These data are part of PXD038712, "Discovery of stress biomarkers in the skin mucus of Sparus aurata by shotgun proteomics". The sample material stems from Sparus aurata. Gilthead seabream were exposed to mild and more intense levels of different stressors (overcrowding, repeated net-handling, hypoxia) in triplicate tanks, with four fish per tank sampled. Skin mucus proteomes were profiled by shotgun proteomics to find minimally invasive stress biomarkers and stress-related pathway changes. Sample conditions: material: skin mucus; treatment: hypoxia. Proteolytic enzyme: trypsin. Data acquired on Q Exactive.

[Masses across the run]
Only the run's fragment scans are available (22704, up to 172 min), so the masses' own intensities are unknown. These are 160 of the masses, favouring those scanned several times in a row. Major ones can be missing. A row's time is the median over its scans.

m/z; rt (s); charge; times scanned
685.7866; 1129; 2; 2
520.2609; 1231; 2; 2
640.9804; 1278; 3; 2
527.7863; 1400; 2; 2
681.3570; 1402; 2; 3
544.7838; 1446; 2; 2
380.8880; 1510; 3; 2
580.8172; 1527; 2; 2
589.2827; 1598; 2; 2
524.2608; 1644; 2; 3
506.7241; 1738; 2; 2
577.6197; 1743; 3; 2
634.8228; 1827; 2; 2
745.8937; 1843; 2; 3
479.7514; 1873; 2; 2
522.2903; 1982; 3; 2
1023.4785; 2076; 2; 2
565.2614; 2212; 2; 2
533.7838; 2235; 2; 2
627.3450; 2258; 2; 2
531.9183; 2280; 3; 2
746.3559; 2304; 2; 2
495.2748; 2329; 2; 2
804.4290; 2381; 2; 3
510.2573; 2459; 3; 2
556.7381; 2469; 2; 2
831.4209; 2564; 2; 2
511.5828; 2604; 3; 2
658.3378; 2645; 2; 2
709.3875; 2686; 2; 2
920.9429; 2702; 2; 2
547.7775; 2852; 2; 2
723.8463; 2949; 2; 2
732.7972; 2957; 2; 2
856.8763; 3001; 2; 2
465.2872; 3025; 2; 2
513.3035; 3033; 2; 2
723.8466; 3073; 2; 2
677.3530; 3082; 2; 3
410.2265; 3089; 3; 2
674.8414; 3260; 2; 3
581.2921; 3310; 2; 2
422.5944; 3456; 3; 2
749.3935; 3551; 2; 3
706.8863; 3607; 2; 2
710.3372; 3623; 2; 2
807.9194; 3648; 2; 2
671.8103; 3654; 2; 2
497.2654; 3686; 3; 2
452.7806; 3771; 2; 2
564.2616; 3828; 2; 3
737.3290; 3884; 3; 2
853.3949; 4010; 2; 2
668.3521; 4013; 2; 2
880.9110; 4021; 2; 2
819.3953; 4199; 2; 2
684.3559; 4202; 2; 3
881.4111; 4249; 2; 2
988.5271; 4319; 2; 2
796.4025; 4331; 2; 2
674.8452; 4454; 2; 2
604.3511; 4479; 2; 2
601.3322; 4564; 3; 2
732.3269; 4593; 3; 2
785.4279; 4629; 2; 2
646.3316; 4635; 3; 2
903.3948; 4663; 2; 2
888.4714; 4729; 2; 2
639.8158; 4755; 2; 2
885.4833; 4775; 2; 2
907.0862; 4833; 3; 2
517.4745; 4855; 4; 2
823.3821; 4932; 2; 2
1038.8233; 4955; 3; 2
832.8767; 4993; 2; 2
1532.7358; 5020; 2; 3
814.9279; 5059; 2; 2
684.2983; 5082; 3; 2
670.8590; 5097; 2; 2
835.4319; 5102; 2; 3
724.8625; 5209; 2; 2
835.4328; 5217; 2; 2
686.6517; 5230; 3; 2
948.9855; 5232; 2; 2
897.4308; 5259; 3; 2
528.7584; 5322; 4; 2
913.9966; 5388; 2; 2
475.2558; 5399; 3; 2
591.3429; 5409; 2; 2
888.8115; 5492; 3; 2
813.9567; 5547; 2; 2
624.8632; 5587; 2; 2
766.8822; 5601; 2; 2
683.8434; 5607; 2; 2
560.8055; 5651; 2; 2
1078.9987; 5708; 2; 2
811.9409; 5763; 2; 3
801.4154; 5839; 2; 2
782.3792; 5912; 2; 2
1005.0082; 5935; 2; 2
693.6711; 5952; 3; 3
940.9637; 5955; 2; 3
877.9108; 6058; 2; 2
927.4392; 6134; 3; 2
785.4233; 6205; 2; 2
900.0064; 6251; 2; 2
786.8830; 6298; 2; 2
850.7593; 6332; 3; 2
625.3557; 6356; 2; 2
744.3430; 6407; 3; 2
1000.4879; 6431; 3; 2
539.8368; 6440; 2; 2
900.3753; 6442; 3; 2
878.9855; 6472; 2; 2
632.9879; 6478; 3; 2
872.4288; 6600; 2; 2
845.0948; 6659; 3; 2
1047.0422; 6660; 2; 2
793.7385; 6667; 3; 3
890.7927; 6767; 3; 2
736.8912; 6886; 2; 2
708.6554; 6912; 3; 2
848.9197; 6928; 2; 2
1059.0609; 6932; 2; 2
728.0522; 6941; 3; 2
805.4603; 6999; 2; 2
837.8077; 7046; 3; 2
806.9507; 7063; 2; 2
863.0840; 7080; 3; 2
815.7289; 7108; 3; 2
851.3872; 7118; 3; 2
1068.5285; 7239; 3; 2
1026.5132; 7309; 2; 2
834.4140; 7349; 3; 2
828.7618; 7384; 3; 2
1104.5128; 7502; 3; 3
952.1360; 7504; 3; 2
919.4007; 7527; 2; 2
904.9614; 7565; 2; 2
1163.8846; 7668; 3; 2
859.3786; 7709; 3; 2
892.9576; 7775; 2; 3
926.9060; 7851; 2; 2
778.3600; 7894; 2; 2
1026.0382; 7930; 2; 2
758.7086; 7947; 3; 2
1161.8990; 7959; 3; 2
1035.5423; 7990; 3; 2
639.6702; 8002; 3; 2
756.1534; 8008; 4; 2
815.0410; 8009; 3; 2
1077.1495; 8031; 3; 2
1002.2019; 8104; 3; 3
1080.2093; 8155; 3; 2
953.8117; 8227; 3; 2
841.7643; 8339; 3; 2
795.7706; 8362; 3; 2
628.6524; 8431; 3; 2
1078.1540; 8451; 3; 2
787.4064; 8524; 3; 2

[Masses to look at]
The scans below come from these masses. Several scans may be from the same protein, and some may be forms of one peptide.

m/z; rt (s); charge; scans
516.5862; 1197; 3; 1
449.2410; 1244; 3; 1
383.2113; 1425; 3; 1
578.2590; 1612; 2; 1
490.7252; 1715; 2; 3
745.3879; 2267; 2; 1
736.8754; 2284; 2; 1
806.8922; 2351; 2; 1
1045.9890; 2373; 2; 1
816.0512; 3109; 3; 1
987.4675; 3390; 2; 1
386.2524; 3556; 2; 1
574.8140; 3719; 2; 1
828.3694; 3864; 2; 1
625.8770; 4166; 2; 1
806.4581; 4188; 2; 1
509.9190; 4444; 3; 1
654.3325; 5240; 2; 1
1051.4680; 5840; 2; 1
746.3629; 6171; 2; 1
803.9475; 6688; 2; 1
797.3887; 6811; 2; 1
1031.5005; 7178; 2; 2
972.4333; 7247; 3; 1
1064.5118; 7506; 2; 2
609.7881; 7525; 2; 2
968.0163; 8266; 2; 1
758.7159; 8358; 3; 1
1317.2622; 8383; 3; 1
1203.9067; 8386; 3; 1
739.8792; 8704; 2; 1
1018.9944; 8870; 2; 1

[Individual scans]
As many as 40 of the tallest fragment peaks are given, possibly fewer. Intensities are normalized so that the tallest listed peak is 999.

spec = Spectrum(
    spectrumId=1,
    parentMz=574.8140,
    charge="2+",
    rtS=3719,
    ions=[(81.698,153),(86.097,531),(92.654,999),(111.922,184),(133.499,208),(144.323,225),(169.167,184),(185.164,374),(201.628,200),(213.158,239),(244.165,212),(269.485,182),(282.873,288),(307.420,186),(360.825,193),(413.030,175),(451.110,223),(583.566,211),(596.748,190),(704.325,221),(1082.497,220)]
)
Proposed peptides:
#1 VIEVDYSVPK, 60%
Source protein: Insulin-like growth factor 2 mRNA binding protein 2a (IGF2BP2, A0A671Z1L5), if the peptide is right
Marked peaks:
mz,ion
86.097,Imm-L/I
185.164,a2
213.158,b2
244.165,y2

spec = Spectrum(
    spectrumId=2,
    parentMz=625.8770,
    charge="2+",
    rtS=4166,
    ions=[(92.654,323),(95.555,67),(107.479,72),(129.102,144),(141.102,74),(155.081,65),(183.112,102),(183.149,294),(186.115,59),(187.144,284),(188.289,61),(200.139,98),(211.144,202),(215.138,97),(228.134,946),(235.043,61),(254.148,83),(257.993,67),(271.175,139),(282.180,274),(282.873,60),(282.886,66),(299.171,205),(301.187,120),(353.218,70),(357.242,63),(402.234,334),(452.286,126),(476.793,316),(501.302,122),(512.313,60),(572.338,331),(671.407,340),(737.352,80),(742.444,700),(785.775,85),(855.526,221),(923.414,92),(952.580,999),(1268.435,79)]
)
Proposed peptides:
#1 AGVAPLAVAVTGPK, 99%
Source protein: Filamin B (FLNB, A0A671XU40)
Marked peaks:
mz,ion
952.580,y10
228.134,b3
742.444,y8
671.407,y7
402.234,y4
572.338,y6
476.793,y10++
183.149,int. PL-CO
282.180,int. APL
855.526,y9
299.171,b4
211.144,int. PL
129.102,y1-H2O
271.175,a4
452.286,int. PLAVA
501.302,y5
301.187,y3
200.139,a3
353.218,int. APLA
155.081,int. GP
512.313,y11++

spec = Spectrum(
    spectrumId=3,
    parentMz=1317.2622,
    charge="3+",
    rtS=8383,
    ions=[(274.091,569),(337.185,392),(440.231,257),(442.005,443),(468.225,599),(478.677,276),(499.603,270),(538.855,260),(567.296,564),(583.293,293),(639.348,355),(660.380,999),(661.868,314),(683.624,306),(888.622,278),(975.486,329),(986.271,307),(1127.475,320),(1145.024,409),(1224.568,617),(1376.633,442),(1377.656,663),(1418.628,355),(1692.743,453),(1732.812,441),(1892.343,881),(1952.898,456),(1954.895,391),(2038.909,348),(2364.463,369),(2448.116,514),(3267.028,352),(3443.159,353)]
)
Proposed peptides:
#1 APPAMVSGGAFEGSQDGPFGHGYGEGISAGADAEDWIVSR, 60%
Source protein: EH-domain containing 4 (ehd4, A0A671V8X3), if the peptide is right
Marked peaks:
mz,ion
660.380,y5
1224.568,y24++
468.225,b5
567.296,b6
2448.116,y24
1952.898,y19
1376.633,y13
1732.812,y17
337.185,b4
975.486,y8
583.293,int. PPAMVS
440.231,a5

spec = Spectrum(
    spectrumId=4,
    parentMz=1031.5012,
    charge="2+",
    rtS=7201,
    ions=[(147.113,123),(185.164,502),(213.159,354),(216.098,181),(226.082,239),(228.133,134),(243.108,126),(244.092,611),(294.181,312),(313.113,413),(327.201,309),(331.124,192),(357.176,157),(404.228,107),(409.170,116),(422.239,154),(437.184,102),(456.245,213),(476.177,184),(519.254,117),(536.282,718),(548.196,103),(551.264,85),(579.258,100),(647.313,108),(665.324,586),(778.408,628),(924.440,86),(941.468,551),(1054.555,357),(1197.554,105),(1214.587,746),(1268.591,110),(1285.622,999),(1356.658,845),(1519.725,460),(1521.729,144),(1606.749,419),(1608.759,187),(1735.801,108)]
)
Proposed peptides:
#1 VLNESYAAC[Carbamidomethyl]LYLENQFK, 99%
Source protein: a variant or close relative of Glutathione S-transferase rho (LOC115579343, A0A671U158)
Marked peaks:
mz,ion
1285.622,y10
1356.658,y11
1214.587,y9
536.282,y4
778.408,y6
244.092,int. NE
665.324,y5
941.468,y7
185.164,a2
1519.725,y12
1606.749,y13
313.113,int. NES-H2O
1054.555,y8
213.159,b2
294.181,y2
327.201,b3
226.082,int. NE-H2O
456.245,b4
331.124,int. NES
216.098,int. NE-CO
357.176,int. LNE
422.239,y3
228.133,int. LN
243.108,int. NQ
147.113,y1
519.254,y4-NH3
1268.591,y10-NH3
647.313,y5-H2O
1735.801,y14
404.228,y3-H2O
1197.554,y9-NH3
437.184,int. C[Carbamidomethyl]LY
924.440,y7-NH3

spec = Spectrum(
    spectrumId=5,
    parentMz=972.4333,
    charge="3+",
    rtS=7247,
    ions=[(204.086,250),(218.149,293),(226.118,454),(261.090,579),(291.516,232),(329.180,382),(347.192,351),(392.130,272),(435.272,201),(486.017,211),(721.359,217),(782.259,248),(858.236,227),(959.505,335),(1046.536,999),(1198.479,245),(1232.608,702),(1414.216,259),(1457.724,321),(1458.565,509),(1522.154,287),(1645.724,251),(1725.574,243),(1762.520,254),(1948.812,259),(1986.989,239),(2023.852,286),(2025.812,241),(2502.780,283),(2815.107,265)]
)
Proposed peptides:
#1 MEMFFKDDANNDPQWSEEQLLEAK, 90%
Source protein: PurE domain-containing protein (PAICS, A0A671TYT7)
Marked peaks:
mz,ion
1046.536,y9
1232.608,y10
261.090,b2
1458.565,b12
226.118,int. PQ
329.180,y3-H2O
347.192,y3
959.505,y8
1457.724,y12
218.149,y2
392.130,b3

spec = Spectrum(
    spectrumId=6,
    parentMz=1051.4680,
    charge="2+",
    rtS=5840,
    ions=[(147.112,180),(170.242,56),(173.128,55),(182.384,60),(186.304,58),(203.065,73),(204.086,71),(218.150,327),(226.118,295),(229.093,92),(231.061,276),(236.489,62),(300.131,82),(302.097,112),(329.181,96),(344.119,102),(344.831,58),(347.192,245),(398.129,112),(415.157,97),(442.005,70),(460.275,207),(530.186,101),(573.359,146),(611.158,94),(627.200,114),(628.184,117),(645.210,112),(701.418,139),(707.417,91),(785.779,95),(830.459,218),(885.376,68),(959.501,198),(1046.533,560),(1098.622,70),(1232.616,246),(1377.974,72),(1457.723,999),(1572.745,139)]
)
Compared with scan 5, the neutral mass is about 813.36 Da lighter. The peaks in common include scan 5's y2, y3, y8, y9, y10 and y12. Shifted by that mass: scan 5's b12 to 645.210 (b6 here).
Proposed peptides:
#1 DDANNDPQWSEEQLLEAK, 99%
Source protein: PurE domain-containing protein (PAICS, A0A671TYT7)
Marked peaks:
mz,ion
1457.723,y12
1046.533,y9
218.150,y2
226.118,int. PQ
231.061,b2
1232.616,y10
347.192,y3
830.459,y7
460.275,y4
959.501,y8
147.112,y1
573.359,y5
701.418,y6
1572.745,y13
628.184,b6-NH3
627.200,b6-H2O
302.097,b3
645.210,b6
398.129,b4-H2O
344.119,int. NND
530.186,b5
415.157,int. DANN
329.181,y3-H2O
229.093,int. NN
300.131,int. ANN
203.065,a2

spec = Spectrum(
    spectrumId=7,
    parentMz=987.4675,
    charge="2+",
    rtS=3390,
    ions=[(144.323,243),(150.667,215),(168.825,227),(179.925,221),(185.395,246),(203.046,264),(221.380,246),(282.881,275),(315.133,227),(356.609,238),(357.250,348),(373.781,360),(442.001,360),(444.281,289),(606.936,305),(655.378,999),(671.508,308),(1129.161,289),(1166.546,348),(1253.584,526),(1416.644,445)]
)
Proposed peptides:
#1 SKGDGLYSC[Carbamidomethyl]SYTPNSPLK, 90%
Source protein: a variant or close relative of Filamin B (FLNB, A0A671XU40)
Marked peaks:
mz,ion
655.378,y6
1253.584,y11
1416.644,y12
357.250,y3
1166.546,y10
444.281,y4

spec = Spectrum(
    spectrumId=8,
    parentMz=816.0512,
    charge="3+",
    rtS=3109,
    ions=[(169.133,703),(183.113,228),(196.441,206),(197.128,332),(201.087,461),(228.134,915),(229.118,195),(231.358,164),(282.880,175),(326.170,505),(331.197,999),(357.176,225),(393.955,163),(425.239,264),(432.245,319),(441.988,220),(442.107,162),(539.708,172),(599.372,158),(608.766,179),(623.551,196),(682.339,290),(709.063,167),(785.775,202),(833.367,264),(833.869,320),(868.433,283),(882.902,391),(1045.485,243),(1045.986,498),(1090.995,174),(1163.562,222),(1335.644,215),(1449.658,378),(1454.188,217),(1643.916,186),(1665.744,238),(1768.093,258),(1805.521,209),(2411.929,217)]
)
Proposed peptides:
#1 GVAEPVEVTDNGDGTHSVSYTPSK, 90%
Source protein: Filamin B (FLNB, A0A671XU40)
Marked peaks:
mz,ion
331.197,y3
228.134,b3
169.133,int. PV-CO
326.170,int. EPV
1045.986,y20++ 13C
201.087,int. AE
882.902,b18++
1449.658,y14
197.128,int. PV
833.869,b17++ 13C
432.245,y4
682.339,b7
868.433,y8
425.239,int. PVEV
833.367,b17++
1045.485,y20++
1665.744,b17
357.176,b4
1163.562,y11
229.118,int. VE

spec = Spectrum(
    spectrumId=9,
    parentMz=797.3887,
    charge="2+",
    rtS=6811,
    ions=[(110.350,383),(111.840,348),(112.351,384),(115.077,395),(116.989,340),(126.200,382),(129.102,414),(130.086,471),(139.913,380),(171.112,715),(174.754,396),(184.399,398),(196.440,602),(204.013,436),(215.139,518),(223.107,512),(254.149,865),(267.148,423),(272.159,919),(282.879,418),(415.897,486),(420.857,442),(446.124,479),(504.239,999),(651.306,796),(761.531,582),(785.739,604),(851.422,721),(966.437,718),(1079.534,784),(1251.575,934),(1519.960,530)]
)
Proposed peptides:
#1 GLTAGDLDSIFNQDK, 99%
Source protein: Rab11 family-interacting protein 1-like (rab11fip1a, A0A671U9P5)
Marked peaks:
mz,ion
504.239,y4
1251.575,y11
272.159,b3
254.149,b3-H2O
651.306,y5
1079.534,y9
851.422,y7
171.112,b2
215.139,int. LT
130.086,y1-NH3
129.102,y1-H2O

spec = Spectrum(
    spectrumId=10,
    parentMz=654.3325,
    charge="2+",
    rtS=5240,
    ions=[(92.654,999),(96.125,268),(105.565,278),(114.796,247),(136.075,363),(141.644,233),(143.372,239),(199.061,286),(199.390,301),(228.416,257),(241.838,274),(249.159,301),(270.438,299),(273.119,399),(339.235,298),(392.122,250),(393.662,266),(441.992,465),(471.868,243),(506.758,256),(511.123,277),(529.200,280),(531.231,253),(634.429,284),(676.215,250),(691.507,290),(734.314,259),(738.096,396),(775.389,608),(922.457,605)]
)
Proposed peptides:
#1 TGNIFGIDDTVR, 90%
Source protein: C3/C5 convertase (LOC115594248, A0A671VIF6)
Marked peaks:
mz,ion
775.389,y7
922.457,y8
273.119,b3

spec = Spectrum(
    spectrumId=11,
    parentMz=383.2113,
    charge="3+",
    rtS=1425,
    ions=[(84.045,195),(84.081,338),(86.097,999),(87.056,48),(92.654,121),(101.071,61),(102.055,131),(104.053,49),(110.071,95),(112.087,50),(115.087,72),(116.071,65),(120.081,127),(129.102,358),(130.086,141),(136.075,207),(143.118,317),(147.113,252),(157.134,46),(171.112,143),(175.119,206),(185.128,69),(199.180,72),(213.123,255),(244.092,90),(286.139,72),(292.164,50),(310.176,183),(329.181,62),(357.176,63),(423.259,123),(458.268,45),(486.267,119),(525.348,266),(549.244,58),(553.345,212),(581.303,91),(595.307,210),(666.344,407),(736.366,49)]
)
Proposed peptides: no confident match

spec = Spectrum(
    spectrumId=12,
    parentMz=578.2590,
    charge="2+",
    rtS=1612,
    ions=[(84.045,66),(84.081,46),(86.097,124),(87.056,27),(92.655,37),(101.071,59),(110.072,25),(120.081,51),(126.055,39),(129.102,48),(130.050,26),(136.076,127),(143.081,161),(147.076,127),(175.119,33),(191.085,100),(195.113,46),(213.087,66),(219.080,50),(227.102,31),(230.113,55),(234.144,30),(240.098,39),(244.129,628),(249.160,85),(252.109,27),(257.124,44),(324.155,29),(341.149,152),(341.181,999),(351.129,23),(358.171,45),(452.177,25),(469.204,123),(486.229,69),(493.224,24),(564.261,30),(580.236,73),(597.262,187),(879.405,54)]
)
Proposed peptides:
#1 SMPDQQQPPQ, 90%
Source protein: Large ribosomal subunit protein eL30 (RPL30, A0A671TYR7)
Marked peaks:
mz,ion
341.181,y3
244.129,y2
597.262,int. PDQQQ
341.149,int. PDQ
147.076,y1
469.204,int. PDQQ
191.085,a2
213.087,int. PD
84.045,Imm-Q-NH3
101.071,Imm-Q
219.080,b2
195.113,int. PP
257.124,int. QQ
227.102,y2-NH3
324.155,y3-NH3
130.050,y1-NH3

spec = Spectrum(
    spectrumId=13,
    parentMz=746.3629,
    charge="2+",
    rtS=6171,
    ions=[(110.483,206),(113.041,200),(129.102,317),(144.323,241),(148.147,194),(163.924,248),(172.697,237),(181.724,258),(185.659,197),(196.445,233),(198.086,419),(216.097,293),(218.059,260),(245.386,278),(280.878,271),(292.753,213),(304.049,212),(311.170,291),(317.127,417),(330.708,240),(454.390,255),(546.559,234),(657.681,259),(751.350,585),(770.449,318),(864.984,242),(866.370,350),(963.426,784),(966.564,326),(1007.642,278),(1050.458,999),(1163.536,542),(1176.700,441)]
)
Proposed peptides:
#1 QSIISPDWNFER, 99%
Source protein: Vesicle-fusing ATPase (NSF, A0A671XHF0)
Marked peaks:
mz,ion
1050.458,y8
963.426,y7
751.350,y5
1163.536,y9
198.086,b2-H2O
866.370,y6
216.097,b2
311.170,b3-H2O

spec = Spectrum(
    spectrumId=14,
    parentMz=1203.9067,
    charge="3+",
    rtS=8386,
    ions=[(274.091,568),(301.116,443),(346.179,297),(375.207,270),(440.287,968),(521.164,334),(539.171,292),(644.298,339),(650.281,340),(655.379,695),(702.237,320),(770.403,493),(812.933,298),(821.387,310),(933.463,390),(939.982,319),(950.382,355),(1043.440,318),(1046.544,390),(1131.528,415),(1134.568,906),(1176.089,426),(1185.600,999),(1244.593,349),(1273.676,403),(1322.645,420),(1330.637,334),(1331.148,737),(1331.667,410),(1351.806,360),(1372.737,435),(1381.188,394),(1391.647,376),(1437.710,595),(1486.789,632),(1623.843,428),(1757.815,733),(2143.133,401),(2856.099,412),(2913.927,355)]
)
Proposed peptides:
#1 DNADGTYNVEYTPFENGVHNVQVLYDNTPVPK, 90%
Source protein: Filamin B (FLNB, A0A671XU40)
Marked peaks:
mz,ion
440.287,y4
1331.148,y23++ 13C
655.379,y6
1486.789,y13
770.403,y7
301.116,b3
1372.737,y12
1623.843,y14
1176.089,y21-NH3++
1273.676,y11
1046.544,y9
933.463,y8
950.382,b9
644.298,int. PFENGV
1330.637,y23++

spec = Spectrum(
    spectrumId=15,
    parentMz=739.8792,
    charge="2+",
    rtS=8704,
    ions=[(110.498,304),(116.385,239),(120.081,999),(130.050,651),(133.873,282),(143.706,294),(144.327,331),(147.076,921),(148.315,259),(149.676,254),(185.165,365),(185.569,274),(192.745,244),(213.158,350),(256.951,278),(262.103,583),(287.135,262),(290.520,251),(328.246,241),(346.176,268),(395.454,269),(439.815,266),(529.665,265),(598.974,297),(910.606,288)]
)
Proposed peptides:
#1 VILGNDLPTFFDQ, 90%
Source protein: Proteasome subunit beta (PSMB9, A0A671XE06)
Marked peaks:
mz,ion
120.081,Imm-F
147.076,y1
130.050,y1-NH3
262.103,y2
185.165,a2
213.158,b2
346.176,int. PTF

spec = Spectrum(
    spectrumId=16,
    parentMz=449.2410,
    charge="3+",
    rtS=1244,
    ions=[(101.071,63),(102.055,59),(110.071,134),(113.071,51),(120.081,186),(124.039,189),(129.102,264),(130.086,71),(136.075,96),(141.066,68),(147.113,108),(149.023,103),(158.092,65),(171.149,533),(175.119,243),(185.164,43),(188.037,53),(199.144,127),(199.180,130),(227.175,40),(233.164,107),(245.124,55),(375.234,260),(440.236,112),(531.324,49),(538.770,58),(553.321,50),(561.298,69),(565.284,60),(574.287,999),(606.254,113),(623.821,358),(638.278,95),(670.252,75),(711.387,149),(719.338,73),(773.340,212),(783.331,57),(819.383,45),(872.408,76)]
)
Proposed peptides:
#1 VVATREEADISR, 99%
Source protein: histidine--tRNA ligase (HARS1, A0A671VA55)
Marked peaks:
mz,ion
574.287,y10++
171.149,a2
623.821,y11++
375.234,y3
175.119,y1
199.144,b2
561.298,y5
158.092,y1-NH3
565.284,y10-H2O++
102.055,Imm-E
538.770,y9++
245.124,y2-NH3
819.383,y7

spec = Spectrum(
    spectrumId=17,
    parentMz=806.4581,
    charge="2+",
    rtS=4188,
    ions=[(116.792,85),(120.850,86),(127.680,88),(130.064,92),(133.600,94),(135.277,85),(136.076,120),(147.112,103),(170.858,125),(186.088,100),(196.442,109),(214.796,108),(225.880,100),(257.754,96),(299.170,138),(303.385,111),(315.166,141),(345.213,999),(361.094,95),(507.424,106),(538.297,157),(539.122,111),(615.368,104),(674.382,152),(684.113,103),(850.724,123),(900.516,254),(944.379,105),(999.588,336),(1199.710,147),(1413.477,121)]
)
Proposed peptides:
#1 LGQNSIVNIQTVPTK, 90%
Source protein: Intermediate filament protein ON3-like (LOC115585627, A0A671YCQ4)
Marked peaks:
mz,ion
345.213,y3
999.588,y9
900.516,y8
1199.710,y11
315.166,int. NSI
299.170,b3
147.112,y1
186.088,int. GQ

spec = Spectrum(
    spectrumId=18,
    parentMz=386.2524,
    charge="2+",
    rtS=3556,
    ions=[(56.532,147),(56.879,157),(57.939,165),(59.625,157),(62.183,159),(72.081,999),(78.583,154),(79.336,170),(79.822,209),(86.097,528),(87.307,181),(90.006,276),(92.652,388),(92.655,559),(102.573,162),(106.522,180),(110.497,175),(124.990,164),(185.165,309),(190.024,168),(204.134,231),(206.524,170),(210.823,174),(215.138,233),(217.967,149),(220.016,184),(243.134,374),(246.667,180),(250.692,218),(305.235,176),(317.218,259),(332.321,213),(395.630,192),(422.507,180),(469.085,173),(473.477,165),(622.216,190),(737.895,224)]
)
Proposed peptides:
#1 LEVLLGK, 80%
Source protein: Cytochrome b5 reductase 4 (LOC115567700, A0A671V5V5), if the peptide is right
Marked peaks:
mz,ion
72.081,Imm-V
86.097,Imm-L/I
243.134,b2
317.218,y3
215.138,a2
204.134,y2

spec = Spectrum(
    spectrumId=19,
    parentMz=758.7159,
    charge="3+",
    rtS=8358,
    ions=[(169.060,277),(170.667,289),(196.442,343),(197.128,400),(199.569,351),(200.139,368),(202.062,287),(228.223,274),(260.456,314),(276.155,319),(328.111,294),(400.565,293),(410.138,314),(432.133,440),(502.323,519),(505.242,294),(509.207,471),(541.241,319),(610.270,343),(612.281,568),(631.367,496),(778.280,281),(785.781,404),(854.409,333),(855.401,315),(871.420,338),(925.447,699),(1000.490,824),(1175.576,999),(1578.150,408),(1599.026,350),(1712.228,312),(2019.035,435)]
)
Proposed peptides: not identified

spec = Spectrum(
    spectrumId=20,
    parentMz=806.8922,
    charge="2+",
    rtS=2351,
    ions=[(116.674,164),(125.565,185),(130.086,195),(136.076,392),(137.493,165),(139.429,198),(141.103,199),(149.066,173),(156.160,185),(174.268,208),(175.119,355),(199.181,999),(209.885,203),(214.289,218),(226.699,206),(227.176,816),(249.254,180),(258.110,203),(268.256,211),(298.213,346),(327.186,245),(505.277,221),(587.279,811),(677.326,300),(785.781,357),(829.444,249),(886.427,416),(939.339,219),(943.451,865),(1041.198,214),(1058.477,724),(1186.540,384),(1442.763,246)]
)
Proposed peptides: unknown

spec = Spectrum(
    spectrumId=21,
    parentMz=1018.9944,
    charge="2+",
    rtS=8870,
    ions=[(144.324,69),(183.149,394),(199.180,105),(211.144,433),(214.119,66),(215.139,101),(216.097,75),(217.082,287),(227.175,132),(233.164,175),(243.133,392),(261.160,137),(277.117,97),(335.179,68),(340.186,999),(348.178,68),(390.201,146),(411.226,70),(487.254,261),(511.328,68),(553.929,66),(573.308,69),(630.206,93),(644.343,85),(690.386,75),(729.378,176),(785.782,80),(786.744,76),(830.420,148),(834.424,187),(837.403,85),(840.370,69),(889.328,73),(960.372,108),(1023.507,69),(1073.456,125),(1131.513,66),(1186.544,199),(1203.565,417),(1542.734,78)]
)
Proposed peptides:
#1 LILGNDNNDYAPLEFLES, 90%
Source protein: C3/C5 convertase (LOC115594248, A0A671VIF6)
Marked peaks:
mz,ion
340.186,int. PLE
1203.565,b11
217.082,y2-H2O
487.254,int. PLEF
1186.544,b11-NH3
834.424,y7
729.378,int. PLEFLE
390.201,int. LEF
227.175,b2
199.180,a2
837.403,b8-NH3
1542.734,b14
411.226,int. APLE
348.178,y3
511.328,b5

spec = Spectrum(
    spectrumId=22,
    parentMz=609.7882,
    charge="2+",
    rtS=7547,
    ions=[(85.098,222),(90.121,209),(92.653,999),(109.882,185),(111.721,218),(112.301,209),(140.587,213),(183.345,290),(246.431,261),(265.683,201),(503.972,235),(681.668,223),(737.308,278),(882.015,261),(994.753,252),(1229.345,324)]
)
Proposed peptides:
#1 AM[Oxidation]VGSSSTSFTK, 60%
Source protein: G domain-containing protein (ifi44g, A0A671V6D9), if the peptide is right
Marked peaks:
mz,ion
737.308,b8

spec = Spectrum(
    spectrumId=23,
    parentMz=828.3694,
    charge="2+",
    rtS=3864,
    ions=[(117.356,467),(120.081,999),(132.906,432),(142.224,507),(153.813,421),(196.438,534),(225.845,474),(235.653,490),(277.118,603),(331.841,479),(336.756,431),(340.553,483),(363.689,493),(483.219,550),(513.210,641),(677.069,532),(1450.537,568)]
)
Proposed peptides:
#1 EFITC[Carbamidomethyl]LQNHPEHM, 60%
Source protein: Glycerol-3-phosphate dehydrogenase [NAD(+)] (LOC115577296, A0A671WUQ5), if the peptide is right
Marked peaks:
mz,ion
120.081,Imm-F
513.210,y4
277.118,b2

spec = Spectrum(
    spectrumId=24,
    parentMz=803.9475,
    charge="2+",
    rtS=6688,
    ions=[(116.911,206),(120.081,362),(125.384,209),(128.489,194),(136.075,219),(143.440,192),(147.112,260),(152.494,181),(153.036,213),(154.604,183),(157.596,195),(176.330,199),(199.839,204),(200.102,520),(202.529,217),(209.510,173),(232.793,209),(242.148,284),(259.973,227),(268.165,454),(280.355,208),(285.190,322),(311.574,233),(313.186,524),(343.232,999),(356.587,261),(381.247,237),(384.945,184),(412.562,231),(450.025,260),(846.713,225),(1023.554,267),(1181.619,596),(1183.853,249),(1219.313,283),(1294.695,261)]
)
Proposed peptides:
#1 AGALLGMSTSYIVPVK, 90%
Source protein: G domain-containing protein (ifi44g, A0A671V6D9)
Marked peaks:
mz,ion
343.232,y3
1181.619,y11
313.186,b4
200.102,b3
285.190,a4
242.148,int. GAL
1294.695,y12
147.112,y1
136.075,Imm-Y

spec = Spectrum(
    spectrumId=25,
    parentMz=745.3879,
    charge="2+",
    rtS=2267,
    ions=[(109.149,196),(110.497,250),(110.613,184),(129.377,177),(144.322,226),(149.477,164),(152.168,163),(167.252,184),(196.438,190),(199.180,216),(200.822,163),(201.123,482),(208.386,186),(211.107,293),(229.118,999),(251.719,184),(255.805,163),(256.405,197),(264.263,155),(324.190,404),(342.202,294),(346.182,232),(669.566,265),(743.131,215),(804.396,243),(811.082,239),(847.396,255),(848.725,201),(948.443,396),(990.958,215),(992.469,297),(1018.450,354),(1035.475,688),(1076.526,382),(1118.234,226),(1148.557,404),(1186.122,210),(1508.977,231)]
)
Proposed peptides:
#1 EVLLSTSQER[Deamidated]GGGR, 90%
Source protein: NADPH oxidase activator 1 (A0A671WS66)
Marked peaks:
mz,ion
229.118,b2
1035.475,y10
201.123,a2
324.190,b3-H2O
1148.557,y11
948.443,y9
1018.450,y10-NH3
342.202,b3
211.107,b2-H2O
847.396,y8
346.182,y4

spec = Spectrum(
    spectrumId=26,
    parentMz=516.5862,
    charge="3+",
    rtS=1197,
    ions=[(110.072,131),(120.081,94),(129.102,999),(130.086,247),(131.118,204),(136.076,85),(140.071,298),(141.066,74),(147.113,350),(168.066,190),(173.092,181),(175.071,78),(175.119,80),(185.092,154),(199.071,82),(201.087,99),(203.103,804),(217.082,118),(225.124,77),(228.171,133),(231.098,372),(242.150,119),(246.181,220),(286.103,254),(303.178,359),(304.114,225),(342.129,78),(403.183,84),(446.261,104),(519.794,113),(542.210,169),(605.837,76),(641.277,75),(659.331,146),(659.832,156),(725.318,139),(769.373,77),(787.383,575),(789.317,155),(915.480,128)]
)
Proposed peptides:
#1 TESSEVKPEDAEVK, 90%
Source protein: Chromodomain helicase DNA binding protein 4a (CHD4, A0A671W9K3)
Marked peaks:
mz,ion
129.102,y1-H2O
203.103,a2
787.383,y7
231.098,b2
147.113,y1
286.103,int. ESS-H2O
130.086,y1-NH3
304.114,int. ESS
246.181,y2
542.210,int. PEDAE
659.832,y12++ 13C
659.331,y12++
228.171,y2-H2O
915.480,y8
446.261,y4
403.183,int. SSEV
342.129,int. PED
769.373,y7-H2O
641.277,int. PEDAEV

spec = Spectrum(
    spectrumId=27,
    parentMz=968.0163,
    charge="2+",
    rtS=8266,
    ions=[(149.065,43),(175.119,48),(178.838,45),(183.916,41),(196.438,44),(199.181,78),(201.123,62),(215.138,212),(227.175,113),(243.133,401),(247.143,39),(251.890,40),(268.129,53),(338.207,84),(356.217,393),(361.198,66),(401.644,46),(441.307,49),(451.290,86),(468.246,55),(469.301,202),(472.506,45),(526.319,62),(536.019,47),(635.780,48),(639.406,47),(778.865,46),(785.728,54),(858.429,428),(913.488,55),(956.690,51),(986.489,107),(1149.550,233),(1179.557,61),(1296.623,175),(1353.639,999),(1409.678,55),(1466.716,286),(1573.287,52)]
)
Proposed peptides:
#1 EILLIGFYQPNEELTR, 99%
Source protein: GDP-mannose pyrophosphorylase Aa (GMPPA, A0A671XKA4)
Marked peaks:
mz,ion
1353.639,y11
858.429,y7
243.133,b2
356.217,b3
1466.716,y12
1149.550,y9
215.138,a2
469.301,b4
1296.623,y10
227.175,int. IL
986.489,y8
451.290,b4-H2O
338.207,b3-H2O
199.181,int. IL-CO
441.307,a4
175.119,y1
639.406,b6

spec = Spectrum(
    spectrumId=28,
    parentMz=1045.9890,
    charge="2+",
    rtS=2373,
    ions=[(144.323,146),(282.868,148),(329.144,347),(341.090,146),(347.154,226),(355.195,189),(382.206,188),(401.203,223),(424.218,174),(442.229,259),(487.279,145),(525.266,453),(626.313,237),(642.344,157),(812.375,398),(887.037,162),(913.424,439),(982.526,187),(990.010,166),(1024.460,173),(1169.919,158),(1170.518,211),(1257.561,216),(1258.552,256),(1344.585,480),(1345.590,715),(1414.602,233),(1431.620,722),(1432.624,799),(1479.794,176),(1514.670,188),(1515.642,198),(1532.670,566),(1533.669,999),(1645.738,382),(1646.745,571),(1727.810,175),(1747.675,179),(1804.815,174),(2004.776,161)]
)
Proposed peptides:
#1 VSTSALTSSSEQTGETGGTYK, 99%
Source protein: Receptor-interacting serine/threonine-protein kinase 3-like (LOC115586810, A0A671YB67)
Marked peaks:
mz,ion
1533.669,y15 13C
1432.624,y14 13C
1431.620,y14
1345.590,y13 13C
1646.745,y16 13C
1532.670,y15
1344.585,y13
525.266,y5
913.424,y9
812.375,y8
1645.738,y16
626.313,y6
1414.602,y14-NH3
347.154,int. STSA
1257.561,y12
1170.518,y11
1515.642,y15-NH3
1514.670,y15-H2O
1024.460,y10-NH3
642.344,b7-H2O

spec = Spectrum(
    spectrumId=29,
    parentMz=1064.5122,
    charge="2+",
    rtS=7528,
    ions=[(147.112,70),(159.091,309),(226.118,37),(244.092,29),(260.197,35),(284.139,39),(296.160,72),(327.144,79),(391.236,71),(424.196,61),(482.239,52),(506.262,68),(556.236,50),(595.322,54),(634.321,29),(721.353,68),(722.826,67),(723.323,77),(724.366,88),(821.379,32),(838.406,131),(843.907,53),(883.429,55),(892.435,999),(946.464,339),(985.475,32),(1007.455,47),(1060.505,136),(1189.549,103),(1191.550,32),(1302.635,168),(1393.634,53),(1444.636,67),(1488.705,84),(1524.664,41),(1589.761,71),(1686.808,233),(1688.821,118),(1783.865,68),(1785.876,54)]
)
Proposed peptides:
#1 ASWPPTWLENPR[Deamidated]GEDIMK, 90%
Source protein: Glutathione S-transferase rho (LOC115579343, A0A671U158)
Marked peaks:
mz,ion
892.435,y15++
946.464,y8
159.091,Imm-W
1686.808,y14
1302.635,y11
1060.505,y9
1189.549,y10
724.366,int. PPTWLE
1488.705,y12
327.144,b3-H2O
296.160,int. PPT
1589.761,y13
391.236,y3
147.112,y1
506.262,y4
1783.865,y15
424.196,b4-H2O
883.429,y15-H2O++
595.322,int. PPTWL
843.907,y14++
482.239,int. WPPT
556.236,int. PR[Deamidated]GED
284.139,int. WP
985.475,y16++
244.092,int. EN

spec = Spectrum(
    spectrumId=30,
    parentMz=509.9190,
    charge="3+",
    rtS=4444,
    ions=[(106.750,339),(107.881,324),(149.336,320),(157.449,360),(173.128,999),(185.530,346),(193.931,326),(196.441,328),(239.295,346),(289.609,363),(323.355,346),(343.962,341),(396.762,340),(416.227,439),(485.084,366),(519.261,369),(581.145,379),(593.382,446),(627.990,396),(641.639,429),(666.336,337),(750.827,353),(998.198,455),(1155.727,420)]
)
Proposed peptides: no reliable match

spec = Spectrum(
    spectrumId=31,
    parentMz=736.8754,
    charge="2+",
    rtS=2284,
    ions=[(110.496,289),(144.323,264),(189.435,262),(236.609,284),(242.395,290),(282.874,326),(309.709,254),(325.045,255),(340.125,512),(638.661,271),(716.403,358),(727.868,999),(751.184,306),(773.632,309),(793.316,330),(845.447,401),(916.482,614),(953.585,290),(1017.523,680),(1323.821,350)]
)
Proposed peptides:
#1 QGGGGVTAEQAAALSR, 90%
Source protein: COMM domain-containing protein 1 (COMMD1, A0A671TFY2)
Marked peaks:
mz,ion
727.868,precursor-H2O++
1017.523,y10
916.482,y9
340.125,b5-NH3
845.447,y8
716.403,y7

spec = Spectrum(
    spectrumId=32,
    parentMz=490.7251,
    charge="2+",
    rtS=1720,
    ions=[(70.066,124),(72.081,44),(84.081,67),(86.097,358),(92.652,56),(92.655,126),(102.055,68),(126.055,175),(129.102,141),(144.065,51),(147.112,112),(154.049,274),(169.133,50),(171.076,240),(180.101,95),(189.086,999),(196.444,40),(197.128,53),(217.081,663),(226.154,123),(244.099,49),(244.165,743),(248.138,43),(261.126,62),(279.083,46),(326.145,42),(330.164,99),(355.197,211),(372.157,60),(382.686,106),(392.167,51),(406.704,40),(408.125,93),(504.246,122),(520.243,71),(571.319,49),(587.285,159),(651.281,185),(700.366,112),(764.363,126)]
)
Proposed peptides:
#1 SELM[Oxidation]MEPK, 75%
#2 SELMM[Oxidation]EPK, 25%
Source protein: EF-hand domain-containing protein (A0A671W847)
Marked peaks under the best match:
mz,ion
189.086,a2
244.165,y2
217.081,b2
86.097,Imm-L/I
355.197,y3-H2O
651.281,y5
587.285,y5-CH4SO
129.102,y1-H2O
764.363,y6
70.066,Imm-P
226.154,y2-H2O
504.246,y4
147.112,y1
700.366,y6-CH4SO
382.686,y6++
330.164,b3
408.125,int. M[Oxidation]ME
102.055,Imm-E
84.081,Imm-K-NH3
261.126,int. LM[Oxidation]
392.167,int. LM[Oxidation]M
279.083,int. M[Oxidation]M
326.145,y5++

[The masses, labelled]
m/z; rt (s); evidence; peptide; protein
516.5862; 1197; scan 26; TESSEVKPEDAEVK; CHD4
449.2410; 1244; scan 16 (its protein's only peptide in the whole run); VVATREEADISR; HARS1 (rests on one peptide)
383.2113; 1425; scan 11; unassigned; -
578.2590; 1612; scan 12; SMPDQQQPPQ; RPL30
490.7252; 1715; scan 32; SELM[Oxidation]MEPK (site uncertain); EF-hand domain-containing protein (A0A671W847)
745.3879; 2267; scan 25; EVLLSTSQER[Deamidated]GGGR; NADPH oxidase activator 1 (A0A671WS66)
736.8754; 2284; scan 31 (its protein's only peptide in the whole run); QGGGGVTAEQAAALSR; COMMD1 (rests on one peptide)
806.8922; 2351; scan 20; unassigned; -
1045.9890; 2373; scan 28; VSTSALTSSSEQTGETGGTYK; Receptor-interacting serine/threonine-protein kinase 3-like (A0A671YB67)
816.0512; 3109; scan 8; GVAEPVEVTDNGDGTHSVSYTPSK; FLNB
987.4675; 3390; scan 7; SKGDGLYSC[Carbamidomethyl]SYTPNSPLK; a variant or close relative of FLNB
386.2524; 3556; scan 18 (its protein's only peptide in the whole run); LEVLLGK (uncertain); Cytochrome b5 reductase 4 (A0A671V5V5), if the peptide is right (rests on one peptide)
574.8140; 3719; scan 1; VIEVDYSVPK (uncertain); IGF2BP2, if the peptide is right
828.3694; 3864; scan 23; EFITC[Carbamidomethyl]LQNHPEHM (uncertain); Glycerol-3-phosphate dehydrogenase [NAD(+)] (A0A671WUQ5), if the peptide is right
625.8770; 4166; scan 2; AGVAPLAVAVTGPK; FLNB
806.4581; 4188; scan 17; LGQNSIVNIQTVPTK; Intermediate filament protein ON3-like (A0A671YCQ4)
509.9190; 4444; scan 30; unassigned; -
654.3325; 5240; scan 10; TGNIFGIDDTVR; C3/C5 convertase (A0A671VIF6)
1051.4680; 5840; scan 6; DDANNDPQWSEEQLLEAK; PAICS
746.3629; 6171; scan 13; QSIISPDWNFER; NSF
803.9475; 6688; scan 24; AGALLGMSTSYIVPVK; ifi44g
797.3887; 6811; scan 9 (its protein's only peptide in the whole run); GLTAGDLDSIFNQDK; rab11fip1a (rests on one peptide)
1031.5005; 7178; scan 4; VLNESYAAC[Carbamidomethyl]LYLENQFK; a variant or close relative of Glutathione S-transferase rho (A0A671U158)
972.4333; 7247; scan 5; MEMFFKDDANNDPQWSEEQLLEAK; PAICS
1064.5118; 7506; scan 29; ASWPPTWLENPR[Deamidated]GEDIMK; Glutathione S-transferase rho (A0A671U158)
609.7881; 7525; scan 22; AM[Oxidation]VGSSSTSFTK (uncertain); ifi44g, if the peptide is right
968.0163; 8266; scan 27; EILLIGFYQPNEELTR; GMPPA
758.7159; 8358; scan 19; unassigned; -
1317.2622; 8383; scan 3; APPAMVSGGAFEGSQDGPFGHGYGEGISAGADAEDWIVSR (uncertain); ehd4, if the peptide is right
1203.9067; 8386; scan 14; DNADGTYNVEYTPFENGVHNVQVLYDNTPVPK; FLNB
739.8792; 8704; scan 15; VILGNDLPTFFDQ; PSMB9
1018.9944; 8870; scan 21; LILGNDNNDYAPLEFLES; C3/C5 convertase (A0A671VIF6)

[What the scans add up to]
- Scans 2, 7, 8 and 14: 4 peptides of Filamin B (FLNB, A0A671XU40) or of its close relatives.
- Scans 4 and 29: 2 peptides of Glutathione S-transferase rho (LOC115579343, A0A671U158) or of its close relatives.
- Scans 5 and 6: 2 peptides of PurE domain-containing protein (PAICS, A0A671TYT7). These scans cover residues 740-763 of its 1039 residues.
- Scans 10 and 21: 2 peptides of C3/C5 convertase (LOC115594248, A0A671VIF6). These scans cover residues 176-187 and 748-765 of its 765 residues.